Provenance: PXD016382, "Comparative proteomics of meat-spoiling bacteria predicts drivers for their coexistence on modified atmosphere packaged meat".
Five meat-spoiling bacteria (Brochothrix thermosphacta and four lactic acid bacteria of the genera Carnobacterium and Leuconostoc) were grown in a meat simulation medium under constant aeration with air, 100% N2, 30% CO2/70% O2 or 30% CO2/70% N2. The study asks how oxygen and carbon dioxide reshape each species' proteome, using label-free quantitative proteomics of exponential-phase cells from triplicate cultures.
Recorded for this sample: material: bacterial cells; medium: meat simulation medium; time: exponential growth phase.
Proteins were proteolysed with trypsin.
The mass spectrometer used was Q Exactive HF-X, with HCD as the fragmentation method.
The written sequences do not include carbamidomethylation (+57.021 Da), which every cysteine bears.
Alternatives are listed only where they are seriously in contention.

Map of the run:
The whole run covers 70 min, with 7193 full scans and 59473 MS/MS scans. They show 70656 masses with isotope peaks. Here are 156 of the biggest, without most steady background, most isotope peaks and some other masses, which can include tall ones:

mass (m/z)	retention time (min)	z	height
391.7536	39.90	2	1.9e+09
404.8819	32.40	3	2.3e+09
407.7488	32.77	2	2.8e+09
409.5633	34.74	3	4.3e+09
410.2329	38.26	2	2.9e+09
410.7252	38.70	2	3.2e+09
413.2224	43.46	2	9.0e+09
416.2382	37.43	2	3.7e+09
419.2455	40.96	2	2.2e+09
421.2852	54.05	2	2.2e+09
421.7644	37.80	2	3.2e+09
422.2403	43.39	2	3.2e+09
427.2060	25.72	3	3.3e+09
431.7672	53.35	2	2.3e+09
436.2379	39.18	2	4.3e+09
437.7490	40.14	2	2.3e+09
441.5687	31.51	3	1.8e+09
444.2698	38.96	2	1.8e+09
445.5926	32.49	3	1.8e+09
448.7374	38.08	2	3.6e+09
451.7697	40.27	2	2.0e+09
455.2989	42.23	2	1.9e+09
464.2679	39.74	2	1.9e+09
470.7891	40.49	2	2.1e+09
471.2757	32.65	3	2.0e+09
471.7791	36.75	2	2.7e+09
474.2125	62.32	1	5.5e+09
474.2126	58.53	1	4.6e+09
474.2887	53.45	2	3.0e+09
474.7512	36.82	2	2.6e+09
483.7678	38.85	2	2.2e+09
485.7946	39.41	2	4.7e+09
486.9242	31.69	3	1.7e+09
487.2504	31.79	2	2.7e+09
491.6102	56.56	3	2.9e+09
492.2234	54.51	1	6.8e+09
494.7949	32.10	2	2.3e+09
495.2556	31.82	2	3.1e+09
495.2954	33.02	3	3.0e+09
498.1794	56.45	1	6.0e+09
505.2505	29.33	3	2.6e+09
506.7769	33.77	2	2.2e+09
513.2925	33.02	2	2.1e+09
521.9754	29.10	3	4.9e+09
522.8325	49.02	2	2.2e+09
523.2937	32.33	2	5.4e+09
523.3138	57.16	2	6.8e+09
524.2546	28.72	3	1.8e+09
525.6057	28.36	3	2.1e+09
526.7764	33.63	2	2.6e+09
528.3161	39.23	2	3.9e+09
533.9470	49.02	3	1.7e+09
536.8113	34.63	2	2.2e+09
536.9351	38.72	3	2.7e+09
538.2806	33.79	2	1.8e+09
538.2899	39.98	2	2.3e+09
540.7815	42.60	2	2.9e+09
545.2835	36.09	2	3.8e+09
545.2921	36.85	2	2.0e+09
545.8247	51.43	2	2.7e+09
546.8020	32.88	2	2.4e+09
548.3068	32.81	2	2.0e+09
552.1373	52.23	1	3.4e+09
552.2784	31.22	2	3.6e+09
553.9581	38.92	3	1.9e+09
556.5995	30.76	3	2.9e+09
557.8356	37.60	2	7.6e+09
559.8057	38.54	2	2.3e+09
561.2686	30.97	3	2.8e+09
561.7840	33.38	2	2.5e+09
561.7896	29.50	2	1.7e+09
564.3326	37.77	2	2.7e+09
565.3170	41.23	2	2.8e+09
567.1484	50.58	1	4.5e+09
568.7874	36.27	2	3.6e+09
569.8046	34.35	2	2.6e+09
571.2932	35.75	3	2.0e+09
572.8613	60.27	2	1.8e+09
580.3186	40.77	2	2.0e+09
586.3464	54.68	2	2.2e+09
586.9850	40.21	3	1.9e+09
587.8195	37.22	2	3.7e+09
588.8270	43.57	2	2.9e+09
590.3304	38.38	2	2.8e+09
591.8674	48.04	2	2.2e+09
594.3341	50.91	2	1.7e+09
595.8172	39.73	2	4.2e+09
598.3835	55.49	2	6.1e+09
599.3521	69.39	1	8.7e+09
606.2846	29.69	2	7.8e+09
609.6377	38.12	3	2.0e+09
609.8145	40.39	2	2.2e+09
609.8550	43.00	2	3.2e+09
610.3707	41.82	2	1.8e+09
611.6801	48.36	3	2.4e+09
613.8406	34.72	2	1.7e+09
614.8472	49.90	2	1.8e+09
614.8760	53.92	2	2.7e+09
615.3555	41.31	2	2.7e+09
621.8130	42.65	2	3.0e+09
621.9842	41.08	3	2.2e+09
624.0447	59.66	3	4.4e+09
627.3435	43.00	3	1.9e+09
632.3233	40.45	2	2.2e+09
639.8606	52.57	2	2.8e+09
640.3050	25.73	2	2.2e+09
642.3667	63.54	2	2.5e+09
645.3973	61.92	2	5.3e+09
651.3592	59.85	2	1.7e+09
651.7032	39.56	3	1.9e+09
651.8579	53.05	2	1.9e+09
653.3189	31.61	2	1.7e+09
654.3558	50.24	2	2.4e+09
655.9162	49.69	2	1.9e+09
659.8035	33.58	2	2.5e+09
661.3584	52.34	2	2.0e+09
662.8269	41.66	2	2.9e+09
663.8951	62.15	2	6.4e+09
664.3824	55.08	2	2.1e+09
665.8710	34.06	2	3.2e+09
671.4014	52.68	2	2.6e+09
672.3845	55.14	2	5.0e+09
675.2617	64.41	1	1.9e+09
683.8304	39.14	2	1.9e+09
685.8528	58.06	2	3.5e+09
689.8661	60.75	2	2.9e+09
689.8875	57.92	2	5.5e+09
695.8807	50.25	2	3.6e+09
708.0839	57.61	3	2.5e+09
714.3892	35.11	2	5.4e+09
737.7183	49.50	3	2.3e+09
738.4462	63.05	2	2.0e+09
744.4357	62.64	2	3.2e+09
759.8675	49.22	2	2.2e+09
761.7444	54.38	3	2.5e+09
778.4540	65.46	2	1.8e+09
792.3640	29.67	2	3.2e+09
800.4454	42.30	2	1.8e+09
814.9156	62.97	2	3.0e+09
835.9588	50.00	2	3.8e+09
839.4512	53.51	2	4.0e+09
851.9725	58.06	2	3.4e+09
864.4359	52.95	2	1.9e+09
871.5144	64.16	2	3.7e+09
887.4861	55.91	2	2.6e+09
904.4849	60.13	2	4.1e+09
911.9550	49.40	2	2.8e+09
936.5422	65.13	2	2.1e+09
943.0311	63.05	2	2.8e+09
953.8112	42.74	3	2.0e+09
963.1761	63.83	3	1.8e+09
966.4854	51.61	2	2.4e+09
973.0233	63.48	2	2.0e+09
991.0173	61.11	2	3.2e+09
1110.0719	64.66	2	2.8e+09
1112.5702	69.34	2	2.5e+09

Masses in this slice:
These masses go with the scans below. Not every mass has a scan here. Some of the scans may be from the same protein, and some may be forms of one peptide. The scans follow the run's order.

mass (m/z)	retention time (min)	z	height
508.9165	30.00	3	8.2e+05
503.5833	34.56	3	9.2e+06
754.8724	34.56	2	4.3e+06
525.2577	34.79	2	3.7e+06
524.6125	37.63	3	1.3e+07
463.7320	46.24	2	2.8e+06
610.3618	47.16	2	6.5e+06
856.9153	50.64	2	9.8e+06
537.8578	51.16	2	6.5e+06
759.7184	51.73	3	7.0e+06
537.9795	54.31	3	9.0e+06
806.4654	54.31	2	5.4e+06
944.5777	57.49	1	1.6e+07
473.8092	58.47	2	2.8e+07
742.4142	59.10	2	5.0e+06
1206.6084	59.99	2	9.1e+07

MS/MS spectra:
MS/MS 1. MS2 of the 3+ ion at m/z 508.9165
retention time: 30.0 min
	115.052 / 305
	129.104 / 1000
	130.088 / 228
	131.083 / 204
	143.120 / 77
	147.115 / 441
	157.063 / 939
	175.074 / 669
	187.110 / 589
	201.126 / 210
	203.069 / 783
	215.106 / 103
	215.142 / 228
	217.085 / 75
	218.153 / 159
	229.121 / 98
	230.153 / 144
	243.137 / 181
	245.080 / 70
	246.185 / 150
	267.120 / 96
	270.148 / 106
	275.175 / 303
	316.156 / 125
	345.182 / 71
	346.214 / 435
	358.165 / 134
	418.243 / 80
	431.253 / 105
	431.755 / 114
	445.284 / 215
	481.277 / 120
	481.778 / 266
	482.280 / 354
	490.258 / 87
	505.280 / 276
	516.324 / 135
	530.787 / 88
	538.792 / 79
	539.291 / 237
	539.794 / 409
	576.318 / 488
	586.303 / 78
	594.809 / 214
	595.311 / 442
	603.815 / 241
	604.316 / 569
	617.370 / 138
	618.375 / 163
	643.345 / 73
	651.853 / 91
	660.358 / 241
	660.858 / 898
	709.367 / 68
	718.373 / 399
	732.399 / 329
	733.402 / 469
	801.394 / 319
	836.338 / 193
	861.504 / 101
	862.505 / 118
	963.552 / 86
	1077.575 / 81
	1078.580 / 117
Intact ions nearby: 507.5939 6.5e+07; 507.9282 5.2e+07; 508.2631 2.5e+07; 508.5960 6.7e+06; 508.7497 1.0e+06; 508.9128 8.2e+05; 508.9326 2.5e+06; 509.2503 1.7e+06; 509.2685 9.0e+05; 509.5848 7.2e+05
Annotated peaks: y4 at 418.243, y5 at 505.280, y6 at 576.318, b7 at 836.338
First choice: YHTTEM[Oxidation]GLASSGVR (confidence 90%)
From: Inositol monophosphatase (CKN69_11220, A0A7Z8CXJ4)

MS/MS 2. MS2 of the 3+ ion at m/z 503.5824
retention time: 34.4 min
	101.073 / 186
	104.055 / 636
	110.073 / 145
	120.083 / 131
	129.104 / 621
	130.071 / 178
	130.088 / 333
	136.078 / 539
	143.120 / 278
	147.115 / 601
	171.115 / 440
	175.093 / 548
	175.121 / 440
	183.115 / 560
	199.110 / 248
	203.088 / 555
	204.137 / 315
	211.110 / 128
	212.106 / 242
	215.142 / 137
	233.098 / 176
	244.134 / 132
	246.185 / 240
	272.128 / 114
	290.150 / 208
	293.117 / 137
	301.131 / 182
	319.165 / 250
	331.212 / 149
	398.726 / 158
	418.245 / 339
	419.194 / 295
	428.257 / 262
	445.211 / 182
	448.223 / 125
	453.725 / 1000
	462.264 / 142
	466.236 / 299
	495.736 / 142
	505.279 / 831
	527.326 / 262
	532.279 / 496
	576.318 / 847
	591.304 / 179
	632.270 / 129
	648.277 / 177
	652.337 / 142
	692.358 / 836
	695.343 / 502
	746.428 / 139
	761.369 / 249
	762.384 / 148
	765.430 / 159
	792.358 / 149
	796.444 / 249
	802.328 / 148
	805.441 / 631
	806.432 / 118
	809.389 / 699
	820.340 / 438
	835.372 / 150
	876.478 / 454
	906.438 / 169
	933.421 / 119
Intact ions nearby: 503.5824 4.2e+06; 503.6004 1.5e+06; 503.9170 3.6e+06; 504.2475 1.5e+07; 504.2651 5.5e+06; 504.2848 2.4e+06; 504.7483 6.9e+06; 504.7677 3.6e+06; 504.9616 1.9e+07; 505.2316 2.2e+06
Against scan 1, the neutral mass is about 16.00 Da lighter. The peaks in common include scan 1's y4, y5 and y6. Moved by the same mass: scan 1's b7 to 820.340.
Annotated peaks: imm. M at 104.055, imm. H at 110.073, imm. Y at 136.078, y1 at 175.121, y5-H2O++ at 244.134, b2 at 301.131, y3 at 331.212, y4 at 418.245, y5 at 505.279, y6 at 576.318, b5 at 632.270, y8 at 746.428, b7-H2O at 802.328, b7 at 820.340, b8 at 933.421
First choice: YHTTEMGLASSGVR (confidence 99%)
From: Inositol monophosphatase (CKN69_11220, A0A7Z8CXJ4)
Another precursor seems to contribute: MAITESEVK, charge 2, m/z 504.27; its peaks: y1 at 147.115, b2 at 203.088, y2 at 246.185, y4 at 462.264, y5 at 591.304, y6 at 692.358, y7 at 805.441, y8 at 876.478

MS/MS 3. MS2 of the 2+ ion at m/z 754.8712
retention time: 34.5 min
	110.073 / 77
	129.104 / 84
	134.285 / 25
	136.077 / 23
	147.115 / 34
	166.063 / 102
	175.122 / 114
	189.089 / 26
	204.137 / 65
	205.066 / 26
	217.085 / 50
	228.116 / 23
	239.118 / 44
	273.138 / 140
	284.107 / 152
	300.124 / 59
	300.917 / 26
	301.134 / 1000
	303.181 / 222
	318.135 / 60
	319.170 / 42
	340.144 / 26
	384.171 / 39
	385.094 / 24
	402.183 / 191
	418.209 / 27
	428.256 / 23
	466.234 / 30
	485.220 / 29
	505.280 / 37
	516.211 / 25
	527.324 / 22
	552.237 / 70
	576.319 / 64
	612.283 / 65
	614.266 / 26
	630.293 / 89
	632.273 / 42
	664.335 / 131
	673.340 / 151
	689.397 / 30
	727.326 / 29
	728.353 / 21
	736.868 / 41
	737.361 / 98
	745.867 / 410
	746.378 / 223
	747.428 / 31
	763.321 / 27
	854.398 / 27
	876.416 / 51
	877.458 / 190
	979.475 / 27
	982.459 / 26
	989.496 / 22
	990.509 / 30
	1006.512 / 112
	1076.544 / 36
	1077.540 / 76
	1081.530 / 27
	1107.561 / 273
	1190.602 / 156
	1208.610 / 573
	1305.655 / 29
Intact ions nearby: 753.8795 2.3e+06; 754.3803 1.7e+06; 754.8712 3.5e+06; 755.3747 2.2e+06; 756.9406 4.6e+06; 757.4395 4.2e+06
Same neutral mass as scan 2, in a different charge state and at about the same time. Shared peaks include scan 2's b2, b5, y1, y5 and y6.
Annotated peaks: imm. H at 110.073, imm. Y at 136.077, y1 at 175.122, int HT at 239.118, a2 at 273.138, b2 at 301.134, b3-H2O at 384.171, b3 at 402.183, b4-H2O at 485.220, y5 at 505.280, y6 at 576.319, b5-H2O at 614.266, b5 at 632.273, y13-H2O++ at 664.335, y13++ at 673.340, y7 at 689.397, parent-H2O++ at 745.867, b6 at 763.321, y10 at 1006.512, y11 at 1107.561, y12-H2O at 1190.602, y12 at 1208.610
First choice: YHTTEMGLASSGVR (confidence 99%)
From: Inositol monophosphatase (CKN69_11220, A0A7Z8CXJ4)

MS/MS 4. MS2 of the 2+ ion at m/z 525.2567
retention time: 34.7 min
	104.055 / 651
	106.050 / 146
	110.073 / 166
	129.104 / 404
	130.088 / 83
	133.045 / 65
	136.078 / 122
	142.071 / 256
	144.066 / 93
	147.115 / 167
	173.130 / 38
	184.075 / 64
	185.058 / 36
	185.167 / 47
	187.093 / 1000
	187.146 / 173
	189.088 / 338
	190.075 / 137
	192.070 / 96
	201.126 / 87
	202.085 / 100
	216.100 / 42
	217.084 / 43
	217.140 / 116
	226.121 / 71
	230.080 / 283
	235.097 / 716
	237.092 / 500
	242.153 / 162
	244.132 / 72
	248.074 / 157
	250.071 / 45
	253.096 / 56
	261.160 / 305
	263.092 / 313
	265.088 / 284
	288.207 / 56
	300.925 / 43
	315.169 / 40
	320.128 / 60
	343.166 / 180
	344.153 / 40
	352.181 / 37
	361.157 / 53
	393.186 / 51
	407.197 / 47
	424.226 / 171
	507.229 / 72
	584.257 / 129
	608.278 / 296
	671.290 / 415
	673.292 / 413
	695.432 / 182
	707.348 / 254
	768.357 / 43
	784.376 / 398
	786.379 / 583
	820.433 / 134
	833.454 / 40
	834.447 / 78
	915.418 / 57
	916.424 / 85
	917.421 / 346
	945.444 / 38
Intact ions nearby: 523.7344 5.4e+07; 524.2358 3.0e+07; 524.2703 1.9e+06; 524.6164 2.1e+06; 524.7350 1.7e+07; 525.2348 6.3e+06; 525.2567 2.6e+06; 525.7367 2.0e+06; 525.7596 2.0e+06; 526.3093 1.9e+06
Annotated peaks: imm. M at 104.055, y1-H2O at 129.104, y1-NH3 at 130.088, y1 at 147.115, a2 at 202.085, b2 at 230.080, y2-H2O at 244.132, a3 at 315.169, b3 at 343.166, y3 at 393.186, b4-H2O at 424.226, y4 at 507.229, y5 at 608.278, y6 at 707.348, y7 at 820.433
First choice: NDLVTNMDK (confidence 99%)
From: Inositol monophosphatase (CKN69_11220, A0A7Z8CXJ4)

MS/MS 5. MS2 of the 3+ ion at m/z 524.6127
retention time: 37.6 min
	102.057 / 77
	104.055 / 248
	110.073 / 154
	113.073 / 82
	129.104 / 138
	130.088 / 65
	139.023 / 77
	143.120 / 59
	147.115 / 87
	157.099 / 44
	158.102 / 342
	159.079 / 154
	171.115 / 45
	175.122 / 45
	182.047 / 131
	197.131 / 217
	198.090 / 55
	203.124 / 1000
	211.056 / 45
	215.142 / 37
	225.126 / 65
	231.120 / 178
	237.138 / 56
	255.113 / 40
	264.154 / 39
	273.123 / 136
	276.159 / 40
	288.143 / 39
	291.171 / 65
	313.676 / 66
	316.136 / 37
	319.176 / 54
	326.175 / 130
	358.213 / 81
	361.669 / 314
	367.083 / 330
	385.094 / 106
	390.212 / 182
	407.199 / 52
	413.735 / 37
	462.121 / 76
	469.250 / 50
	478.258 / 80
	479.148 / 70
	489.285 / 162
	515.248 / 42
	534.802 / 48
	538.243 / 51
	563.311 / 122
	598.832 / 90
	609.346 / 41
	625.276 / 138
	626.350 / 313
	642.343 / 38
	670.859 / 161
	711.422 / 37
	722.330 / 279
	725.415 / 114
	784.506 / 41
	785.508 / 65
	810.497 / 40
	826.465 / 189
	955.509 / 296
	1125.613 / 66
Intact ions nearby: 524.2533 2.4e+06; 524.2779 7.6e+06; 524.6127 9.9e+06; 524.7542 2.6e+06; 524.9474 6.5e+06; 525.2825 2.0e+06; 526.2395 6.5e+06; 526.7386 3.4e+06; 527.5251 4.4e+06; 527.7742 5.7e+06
Annotated peaks: imm. E at 102.057, imm. M at 104.055, imm. H at 110.073, int VG-CO at 129.104, int GI-CO at 143.120, int VG at 157.099, int SA at 159.079, int GI at 171.115, y1 at 175.122, a2 at 203.124, b2 at 231.120, int VH at 237.138, int GSAG at 273.123, b3 at 288.143, y6++ at 313.676, y3 at 319.176, y4 at 390.212, y8++ at 413.735, y9-H2O++ at 469.250, y9++ at 478.258, y5 at 489.285, y10++ at 534.802, y11++ at 563.311, y12++ at 598.832, y6 at 626.350, y13++ at 642.343, y14++ at 670.859, y7 at 725.415, y8 at 826.465, y9 at 955.509, y11 at 1125.613
First choice: MVGSAGIETVHVASGR at M+1 (confidence 99%)
From: Inositol monophosphatase (CKN69_11220, A0A7Z8CXJ4)

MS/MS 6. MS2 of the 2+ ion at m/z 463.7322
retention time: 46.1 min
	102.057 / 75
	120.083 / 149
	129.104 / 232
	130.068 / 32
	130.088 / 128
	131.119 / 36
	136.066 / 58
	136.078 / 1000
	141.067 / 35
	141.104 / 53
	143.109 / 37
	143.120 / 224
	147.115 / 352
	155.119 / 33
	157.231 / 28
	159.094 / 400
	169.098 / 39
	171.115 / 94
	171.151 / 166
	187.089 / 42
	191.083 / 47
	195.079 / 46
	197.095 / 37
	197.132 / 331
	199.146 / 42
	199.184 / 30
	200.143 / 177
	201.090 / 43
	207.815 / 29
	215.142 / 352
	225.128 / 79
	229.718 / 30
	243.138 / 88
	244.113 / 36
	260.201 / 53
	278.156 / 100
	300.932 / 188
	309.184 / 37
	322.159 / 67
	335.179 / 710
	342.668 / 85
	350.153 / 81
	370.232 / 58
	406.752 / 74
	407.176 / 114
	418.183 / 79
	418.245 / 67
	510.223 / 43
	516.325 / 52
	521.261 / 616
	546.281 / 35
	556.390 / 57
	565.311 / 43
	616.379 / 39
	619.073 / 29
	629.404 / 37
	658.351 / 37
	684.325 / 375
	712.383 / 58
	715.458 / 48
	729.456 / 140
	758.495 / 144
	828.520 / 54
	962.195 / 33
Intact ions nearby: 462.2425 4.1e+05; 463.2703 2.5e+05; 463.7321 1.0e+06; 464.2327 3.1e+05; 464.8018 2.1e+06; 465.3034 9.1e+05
Annotated peaks: a1 at 102.057, y1-H2O at 129.104, y1-NH3 at 130.088, imm. Y at 136.078, y1 at 147.115, imm. W at 159.094, a2 at 215.142, b2-H2O at 225.128, b2 at 243.138, int WG at 244.113, y2 at 278.156, int YW-CO at 322.159, y3 at 335.179, y5++ at 342.668, int YW at 350.153, int YWG at 407.176, y4 at 521.261, y5 at 684.325
First choice: ELYWGMK (confidence 99%)
From: Inositol monophosphatase (CKN69_11220, A0A7Z8CXJ4)

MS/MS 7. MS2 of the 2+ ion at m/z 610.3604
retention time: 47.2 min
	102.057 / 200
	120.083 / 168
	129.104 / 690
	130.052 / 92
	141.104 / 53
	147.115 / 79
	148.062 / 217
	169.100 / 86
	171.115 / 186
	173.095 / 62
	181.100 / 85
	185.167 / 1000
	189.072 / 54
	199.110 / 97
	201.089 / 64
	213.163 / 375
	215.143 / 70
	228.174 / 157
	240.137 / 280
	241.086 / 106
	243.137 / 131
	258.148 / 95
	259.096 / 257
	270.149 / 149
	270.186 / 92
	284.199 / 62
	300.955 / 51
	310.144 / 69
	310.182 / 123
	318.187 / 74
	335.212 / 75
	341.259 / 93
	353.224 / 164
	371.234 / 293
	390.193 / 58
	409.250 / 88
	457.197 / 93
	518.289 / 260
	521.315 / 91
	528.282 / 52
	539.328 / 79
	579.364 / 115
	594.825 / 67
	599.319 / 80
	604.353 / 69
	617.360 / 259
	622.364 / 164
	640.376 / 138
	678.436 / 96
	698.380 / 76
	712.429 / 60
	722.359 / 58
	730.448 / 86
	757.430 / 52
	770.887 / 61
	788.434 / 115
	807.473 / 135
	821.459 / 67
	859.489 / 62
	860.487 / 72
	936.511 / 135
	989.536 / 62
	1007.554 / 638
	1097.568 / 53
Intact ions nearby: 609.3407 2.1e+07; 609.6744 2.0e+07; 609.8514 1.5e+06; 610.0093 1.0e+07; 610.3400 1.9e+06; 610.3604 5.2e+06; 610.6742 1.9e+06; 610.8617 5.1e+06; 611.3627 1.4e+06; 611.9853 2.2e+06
Annotated peaks: imm. E at 102.057, y1-H2O at 129.104, y1 at 147.115, a2 at 185.167, b2 at 213.163, int VGL at 270.186, b3 at 284.199, y2 at 310.182, y3 at 409.250, y5 at 579.364, b7 at 698.380, y7 at 807.473, y8 at 936.511, y9-H2O at 989.536, y9 at 1007.554
First choice: VIAEEVGLVYK (confidence 99%)
From: Inositol monophosphatase (CKN69_11220, A0A7Z8CXJ4)
Another precursor seems to contribute: EKLPATPTEEIVKIEE, charge 3, m/z 609.34; its peaks: y1 at 148.062, b2 at 258.148, b3 at 371.234, y3 at 390.193, y4 at 518.289, b5 at 539.328, y5 at 617.360, b6 at 640.376, y6 at 730.448, y7 at 859.489

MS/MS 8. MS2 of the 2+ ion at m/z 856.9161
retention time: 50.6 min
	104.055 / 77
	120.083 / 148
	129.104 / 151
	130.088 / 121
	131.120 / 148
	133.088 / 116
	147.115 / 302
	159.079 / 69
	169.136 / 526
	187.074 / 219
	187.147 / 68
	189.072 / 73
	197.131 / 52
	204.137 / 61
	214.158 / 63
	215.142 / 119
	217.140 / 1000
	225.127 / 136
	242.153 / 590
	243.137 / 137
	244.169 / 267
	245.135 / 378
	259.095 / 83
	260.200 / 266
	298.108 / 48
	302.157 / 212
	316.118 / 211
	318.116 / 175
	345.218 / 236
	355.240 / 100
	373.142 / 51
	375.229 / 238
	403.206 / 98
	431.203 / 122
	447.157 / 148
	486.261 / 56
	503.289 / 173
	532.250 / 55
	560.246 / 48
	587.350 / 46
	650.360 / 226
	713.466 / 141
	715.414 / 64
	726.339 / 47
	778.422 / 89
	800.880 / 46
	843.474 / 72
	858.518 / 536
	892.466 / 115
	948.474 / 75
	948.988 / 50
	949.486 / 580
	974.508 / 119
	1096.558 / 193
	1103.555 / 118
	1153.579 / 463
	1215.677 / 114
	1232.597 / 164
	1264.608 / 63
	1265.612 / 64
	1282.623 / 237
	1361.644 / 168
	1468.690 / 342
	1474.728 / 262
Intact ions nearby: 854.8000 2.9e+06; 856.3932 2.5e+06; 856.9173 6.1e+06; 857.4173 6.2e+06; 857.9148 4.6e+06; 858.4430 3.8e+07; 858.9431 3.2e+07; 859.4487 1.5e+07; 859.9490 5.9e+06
Annotated peaks: imm. M at 104.055, imm. F at 120.083, y1-H2O at 129.104, y1-NH3 at 130.088, y1 at 147.115, int GE-CO at 159.079, int GE at 187.074, int MG at 189.072, a2 at 217.140, b2 at 245.135, int EE at 259.095, y2 at 260.200, int GEE-H2O at 298.108, b3 at 302.157, int GEE at 316.118, int MGE at 318.116, int GEEG at 373.142, y3 at 375.229, a4 at 403.206, b4 at 431.203, int MGEE at 447.157, y4-NH3 at 486.261, y4 at 503.289, a5 at 532.250, b5 at 560.246, y5 at 650.360, y13-NH3++ at 726.339, y6 at 778.422, y7 at 892.466, y8 at 949.486, y9 at 1096.558, y10 at 1153.579, y11-H2O at 1264.608, y11-H2O isotope at 1265.612, y11 at 1282.623, y13 at 1468.690
First choice: IMGEEGFGNQFQDLK (confidence 99%)
From: Inositol monophosphatase (CKN69_11220, A0A7Z8CXJ4)

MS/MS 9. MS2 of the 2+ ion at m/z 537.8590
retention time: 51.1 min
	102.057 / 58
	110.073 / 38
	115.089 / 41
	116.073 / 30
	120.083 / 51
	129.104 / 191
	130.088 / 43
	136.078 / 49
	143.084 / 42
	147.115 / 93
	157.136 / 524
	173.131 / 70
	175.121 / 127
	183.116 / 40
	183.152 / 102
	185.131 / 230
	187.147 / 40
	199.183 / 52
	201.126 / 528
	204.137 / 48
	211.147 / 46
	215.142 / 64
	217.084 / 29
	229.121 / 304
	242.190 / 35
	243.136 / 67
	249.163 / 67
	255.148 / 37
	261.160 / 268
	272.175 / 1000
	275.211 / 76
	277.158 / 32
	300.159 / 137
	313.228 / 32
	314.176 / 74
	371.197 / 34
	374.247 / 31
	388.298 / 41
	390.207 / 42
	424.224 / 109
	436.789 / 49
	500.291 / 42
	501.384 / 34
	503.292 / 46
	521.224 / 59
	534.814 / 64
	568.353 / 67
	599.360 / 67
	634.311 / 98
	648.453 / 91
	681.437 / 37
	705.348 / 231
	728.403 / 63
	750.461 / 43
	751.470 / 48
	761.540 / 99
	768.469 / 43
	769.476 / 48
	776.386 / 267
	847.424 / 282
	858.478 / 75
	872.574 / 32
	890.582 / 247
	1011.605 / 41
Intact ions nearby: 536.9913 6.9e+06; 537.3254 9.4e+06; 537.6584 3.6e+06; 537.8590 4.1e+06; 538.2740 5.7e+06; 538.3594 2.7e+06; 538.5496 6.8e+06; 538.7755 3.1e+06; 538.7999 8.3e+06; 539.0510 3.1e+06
Annotated peaks: imm. E at 102.057, imm. F at 120.083, y1-H2O at 129.104, y1-NH3 at 130.088, y1 at 147.115, a2 at 157.136, b2 at 185.131, y2 at 275.211, b3 at 314.176, int LFL at 374.247, y3 at 388.298, int ELF at 390.207, y7-H2O++ at 436.789, y4 at 501.384, int IELF at 503.292, y5 at 648.453, y6 at 761.540, y7-H2O at 872.574, y7 at 890.582
First choice: AIELFLIKK (confidence 99%)
From: Inositol monophosphatase (CKN69_11220, A0A7Z8CXJ4)
Another precursor seems to contribute: KLAPTGISLEVIDPR, charge 3, m/z 536.99; its peaks: y1 at 175.121, b2 at 242.190, y2 at 272.175, b3 at 313.228, y4 at 500.291, b6 at 568.353, y5 at 599.360, b7 at 681.437, y6 at 728.403, b8 at 768.469

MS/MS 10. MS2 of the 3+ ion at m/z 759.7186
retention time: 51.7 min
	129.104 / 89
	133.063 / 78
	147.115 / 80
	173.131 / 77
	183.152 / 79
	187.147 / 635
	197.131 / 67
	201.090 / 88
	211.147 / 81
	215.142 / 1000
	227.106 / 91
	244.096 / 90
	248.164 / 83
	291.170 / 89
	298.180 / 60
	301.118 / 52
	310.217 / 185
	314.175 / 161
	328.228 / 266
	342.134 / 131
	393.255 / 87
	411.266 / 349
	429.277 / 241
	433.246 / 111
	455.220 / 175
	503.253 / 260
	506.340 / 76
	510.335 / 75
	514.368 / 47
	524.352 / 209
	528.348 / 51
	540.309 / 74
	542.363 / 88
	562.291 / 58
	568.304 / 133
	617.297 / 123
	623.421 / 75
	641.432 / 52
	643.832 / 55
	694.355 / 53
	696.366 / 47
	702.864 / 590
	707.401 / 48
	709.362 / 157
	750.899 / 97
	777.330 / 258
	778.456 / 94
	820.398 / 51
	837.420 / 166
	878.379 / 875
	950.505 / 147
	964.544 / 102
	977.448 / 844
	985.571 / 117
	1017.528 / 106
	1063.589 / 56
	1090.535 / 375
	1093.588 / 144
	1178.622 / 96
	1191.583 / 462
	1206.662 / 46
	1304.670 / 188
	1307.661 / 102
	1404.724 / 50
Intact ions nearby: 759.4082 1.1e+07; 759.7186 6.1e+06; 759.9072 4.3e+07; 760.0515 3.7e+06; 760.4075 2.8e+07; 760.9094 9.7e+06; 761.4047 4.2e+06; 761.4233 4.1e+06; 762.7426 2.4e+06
Annotated peaks: y1-H2O at 129.104, y1 at 147.115, y4-NH3++ at 215.142, b2 at 244.096, b3 at 301.118, y4-NH3 at 429.277, y9 at 985.571, y18++ at 1017.528
First choice: DQGAFCNEEKLPVVEDVSLK (confidence 60%)
From: Inositol monophosphatase (CKN69_11220, A0A7Z8CXJ4), if the peptide is right
Another precursor seems to contribute: TLLTLVTCNPDGSK, charge 2, m/z 759.91; its peaks: y3 at 291.170, b3 at 328.228, y5 at 503.253, b5 at 542.363, y6 at 617.297, b6 at 641.432, y7 at 777.330, y8 at 878.379, y9 at 977.448, y10 at 1090.535, y11 at 1191.583, y12 at 1304.670

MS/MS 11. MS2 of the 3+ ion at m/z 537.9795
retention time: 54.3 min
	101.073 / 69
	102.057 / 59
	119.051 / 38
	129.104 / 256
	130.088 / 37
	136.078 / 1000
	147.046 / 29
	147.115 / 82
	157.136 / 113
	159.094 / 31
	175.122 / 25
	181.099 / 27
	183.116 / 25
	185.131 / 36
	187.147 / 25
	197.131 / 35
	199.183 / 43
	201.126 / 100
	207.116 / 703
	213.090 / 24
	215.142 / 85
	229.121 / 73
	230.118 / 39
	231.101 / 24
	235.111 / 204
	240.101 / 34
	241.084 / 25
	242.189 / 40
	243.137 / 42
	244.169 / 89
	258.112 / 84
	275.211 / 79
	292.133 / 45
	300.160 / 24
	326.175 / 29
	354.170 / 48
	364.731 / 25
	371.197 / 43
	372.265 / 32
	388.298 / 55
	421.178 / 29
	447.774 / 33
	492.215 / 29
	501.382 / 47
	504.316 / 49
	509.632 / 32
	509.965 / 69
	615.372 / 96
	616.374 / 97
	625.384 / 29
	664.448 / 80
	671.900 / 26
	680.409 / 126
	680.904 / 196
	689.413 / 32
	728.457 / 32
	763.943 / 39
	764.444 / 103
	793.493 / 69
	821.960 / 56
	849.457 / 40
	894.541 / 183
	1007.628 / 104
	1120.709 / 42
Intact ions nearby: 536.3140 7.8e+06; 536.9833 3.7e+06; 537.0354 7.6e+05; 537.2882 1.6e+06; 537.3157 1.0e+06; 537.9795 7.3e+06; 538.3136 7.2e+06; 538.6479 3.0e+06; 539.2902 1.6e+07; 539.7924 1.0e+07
Annotated peaks: imm. Q at 101.073, imm. E at 102.057, y1-H2O at 129.104, y1-NH3 at 130.088, imm. Y at 136.078, y1 at 147.115, int LT-CO at 187.147, int LT-H2O at 197.131, a2 at 207.116, int TE-H2O at 213.090, int LT at 215.142, int QE-CO at 230.118, int TE at 231.101, b2 at 235.111, int QE-H2O at 240.101, int LK at 242.189, int EI at 243.137, int QE at 258.112, y2 at 275.211, int YQ at 292.133, int QEI at 371.197, y3 at 388.298, int YQE at 421.178, y7++ at 447.774, b4 at 492.215, y4 at 501.382, y8++ at 504.316, y10-H2O++ at 616.374, y10++ at 625.384, y5 at 664.448, y11-H2O++ at 680.409, y11-NH3++ at 680.904, y11++ at 689.413, y6 at 793.493, y7 at 894.541, y8 at 1007.628, y9 at 1120.709
First choice: AYQEILTEYLLKK (confidence 99%)
From: Inositol monophosphatase (CKN69_11220, A0A7Z8CXJ4)

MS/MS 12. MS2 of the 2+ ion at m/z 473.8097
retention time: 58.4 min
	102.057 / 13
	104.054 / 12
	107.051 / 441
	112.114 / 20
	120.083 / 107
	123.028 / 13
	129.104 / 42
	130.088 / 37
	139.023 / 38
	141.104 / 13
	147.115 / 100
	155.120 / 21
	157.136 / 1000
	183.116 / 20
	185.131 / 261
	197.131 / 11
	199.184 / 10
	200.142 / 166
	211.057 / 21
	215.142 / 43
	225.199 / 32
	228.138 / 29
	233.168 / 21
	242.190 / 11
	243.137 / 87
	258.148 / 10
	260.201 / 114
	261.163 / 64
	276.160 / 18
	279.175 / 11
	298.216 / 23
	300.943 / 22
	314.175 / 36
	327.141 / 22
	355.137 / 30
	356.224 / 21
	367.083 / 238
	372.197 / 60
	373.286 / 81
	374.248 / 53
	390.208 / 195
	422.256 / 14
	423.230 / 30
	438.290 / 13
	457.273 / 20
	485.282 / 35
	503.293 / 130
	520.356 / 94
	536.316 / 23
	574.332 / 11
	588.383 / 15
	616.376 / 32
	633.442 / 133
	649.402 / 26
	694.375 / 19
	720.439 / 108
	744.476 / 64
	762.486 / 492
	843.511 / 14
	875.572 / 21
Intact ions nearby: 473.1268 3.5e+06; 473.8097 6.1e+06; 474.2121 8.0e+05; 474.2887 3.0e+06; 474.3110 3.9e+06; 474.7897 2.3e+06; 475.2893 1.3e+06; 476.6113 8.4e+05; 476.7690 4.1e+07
Against scan 9, the neutral mass is about 128.10 Da lighter. The peaks in common include scan 9's b2, b3 and y1. Shifted by that mass: scan 9's y3 to 260.201 (y2 here), y4 to 373.286 (y3 here), y5 to 520.356 (y4 here), y6 to 633.442 (y5 here), y7 to 762.486 (y6 here).
Annotated peaks: imm. E at 102.057, imm. F at 120.083, y1-H2O at 129.104, y1-NH3 at 130.088, y1 at 147.115, a2 at 157.136, b2 at 185.131, int IE-CO at 215.142, int LF-CO at 233.168, y2-H2O at 242.190, int IE at 243.137, y2 at 260.201, int LF at 261.163, b3 at 314.175, int IEL at 356.224, int ELF-H2O at 372.197, y3 at 373.286, int LFL at 374.248, int ELF at 390.208, y7++ at 438.290, int IELF at 503.293, y4 at 520.356, b5 at 574.332, y5 at 633.442, y6-H2O at 744.476, y6 at 762.486, y7 at 875.572
First choice: AIELFLIK (confidence 99%)
From: Inositol monophosphatase (CKN69_11220, A0A7Z8CXJ4)
Another precursor seems to contribute: NIALLFEK, charge 2, m/z 474.29; its peaks: b2 at 228.138, y2 at 276.160, y3 at 423.230, y4 at 536.316, y5 at 649.402, y6 at 720.439

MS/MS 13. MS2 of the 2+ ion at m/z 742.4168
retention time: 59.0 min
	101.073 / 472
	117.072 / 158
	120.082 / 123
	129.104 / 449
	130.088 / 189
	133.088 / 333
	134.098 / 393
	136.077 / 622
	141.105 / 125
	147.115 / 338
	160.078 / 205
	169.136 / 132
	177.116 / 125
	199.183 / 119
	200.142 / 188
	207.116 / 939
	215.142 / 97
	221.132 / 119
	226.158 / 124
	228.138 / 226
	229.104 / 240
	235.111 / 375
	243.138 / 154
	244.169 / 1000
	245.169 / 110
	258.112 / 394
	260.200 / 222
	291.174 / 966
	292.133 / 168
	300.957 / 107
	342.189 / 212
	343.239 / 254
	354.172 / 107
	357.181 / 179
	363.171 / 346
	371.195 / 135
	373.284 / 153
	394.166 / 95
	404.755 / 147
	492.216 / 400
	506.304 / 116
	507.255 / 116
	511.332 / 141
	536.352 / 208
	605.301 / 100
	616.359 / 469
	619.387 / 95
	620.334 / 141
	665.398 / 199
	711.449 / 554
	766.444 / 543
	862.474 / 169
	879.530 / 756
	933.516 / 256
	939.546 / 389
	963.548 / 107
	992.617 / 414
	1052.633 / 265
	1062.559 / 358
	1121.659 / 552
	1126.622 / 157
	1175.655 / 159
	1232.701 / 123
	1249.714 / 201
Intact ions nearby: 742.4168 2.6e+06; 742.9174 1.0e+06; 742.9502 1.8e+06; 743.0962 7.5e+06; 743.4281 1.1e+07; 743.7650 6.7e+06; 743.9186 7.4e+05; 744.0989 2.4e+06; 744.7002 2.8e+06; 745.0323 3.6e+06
Against scan 11, this peptide measures about 128.10 Da lighter. Shared peaks include that scan's b2, b4 and y1. Moved by the same mass: that scan's y3 to 260.200 (y2 here), y4 to 373.284 (y3 here), y5 to 536.352 (y4 here), y6 to 665.398 (y5 here), y7 to 766.444 (y6 here).
Annotated peaks: imm. Q at 101.073, y1-H2O at 129.104, y1-NH3 at 130.088, imm. Y at 136.077, y1 at 147.115, a2 at 207.116, int LT at 215.142, b2 at 235.111, int EI at 243.138, int QE at 258.112, y2 at 260.200, int YQ at 292.133, b3 at 363.171, int QEI at 371.195, y3 at 373.284, int TEY at 394.166, b4 at 492.216, int LTEY at 507.255, y4 at 536.352, b5 at 605.301, y10-H2O++ at 616.359, y5 at 665.398, y6 at 766.444, y7 at 879.530, y8 at 992.617, y9 at 1121.659, y10-NH3 at 1232.701, y10 at 1249.714
First choice: AYQEILTEYLLK (confidence 99%)
From: Inositol monophosphatase (CKN69_11220, A0A7Z8CXJ4)

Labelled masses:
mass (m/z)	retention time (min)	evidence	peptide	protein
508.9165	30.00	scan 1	YHTTEM[Oxidation]GLASSGVR	Inositol monophosphatase (A0A7Z8CXJ4)
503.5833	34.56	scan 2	YHTTEMGLASSGVR	Inositol monophosphatase (A0A7Z8CXJ4)
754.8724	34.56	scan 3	YHTTEMGLASSGVR	Inositol monophosphatase (A0A7Z8CXJ4)
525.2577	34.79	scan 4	NDLVTNMDK	Inositol monophosphatase (A0A7Z8CXJ4)
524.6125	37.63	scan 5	MVGSAGIETVHVASGR at M+1	Inositol monophosphatase (A0A7Z8CXJ4)
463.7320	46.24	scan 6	ELYWGMK	Inositol monophosphatase (A0A7Z8CXJ4)
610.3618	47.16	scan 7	VIAEEVGLVYK	Inositol monophosphatase (A0A7Z8CXJ4)
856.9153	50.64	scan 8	IMGEEGFGNQFQDLK	Inositol monophosphatase (A0A7Z8CXJ4)
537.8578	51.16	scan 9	AIELFLIKK	Inositol monophosphatase (A0A7Z8CXJ4)
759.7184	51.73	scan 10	DQGAFCNEEKLPVVEDVSLK (uncertain)	Inositol monophosphatase (A0A7Z8CXJ4), if the peptide is right
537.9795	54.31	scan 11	AYQEILTEYLLKK	Inositol monophosphatase (A0A7Z8CXJ4)
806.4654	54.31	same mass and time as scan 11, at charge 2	AYQEILTEYLLKK	Inositol monophosphatase (A0A7Z8CXJ4)
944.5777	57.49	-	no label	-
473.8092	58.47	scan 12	AIELFLIK	Inositol monophosphatase (A0A7Z8CXJ4)
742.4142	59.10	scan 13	AYQEILTEYLLK	Inositol monophosphatase (A0A7Z8CXJ4)
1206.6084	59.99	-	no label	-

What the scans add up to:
- Scans 1, 2, 3, 4, 5, 6, 7, 8, 9, 11, 12 and 13: 10 peptides of Inositol monophosphatase (CKN69_11220, A0A7Z8CXJ4). These scans cover residues 38-55, 65-79, 125-131, 167-196, 215-225 and 247-259 of its 259 residues. Scan 10 may belong here too.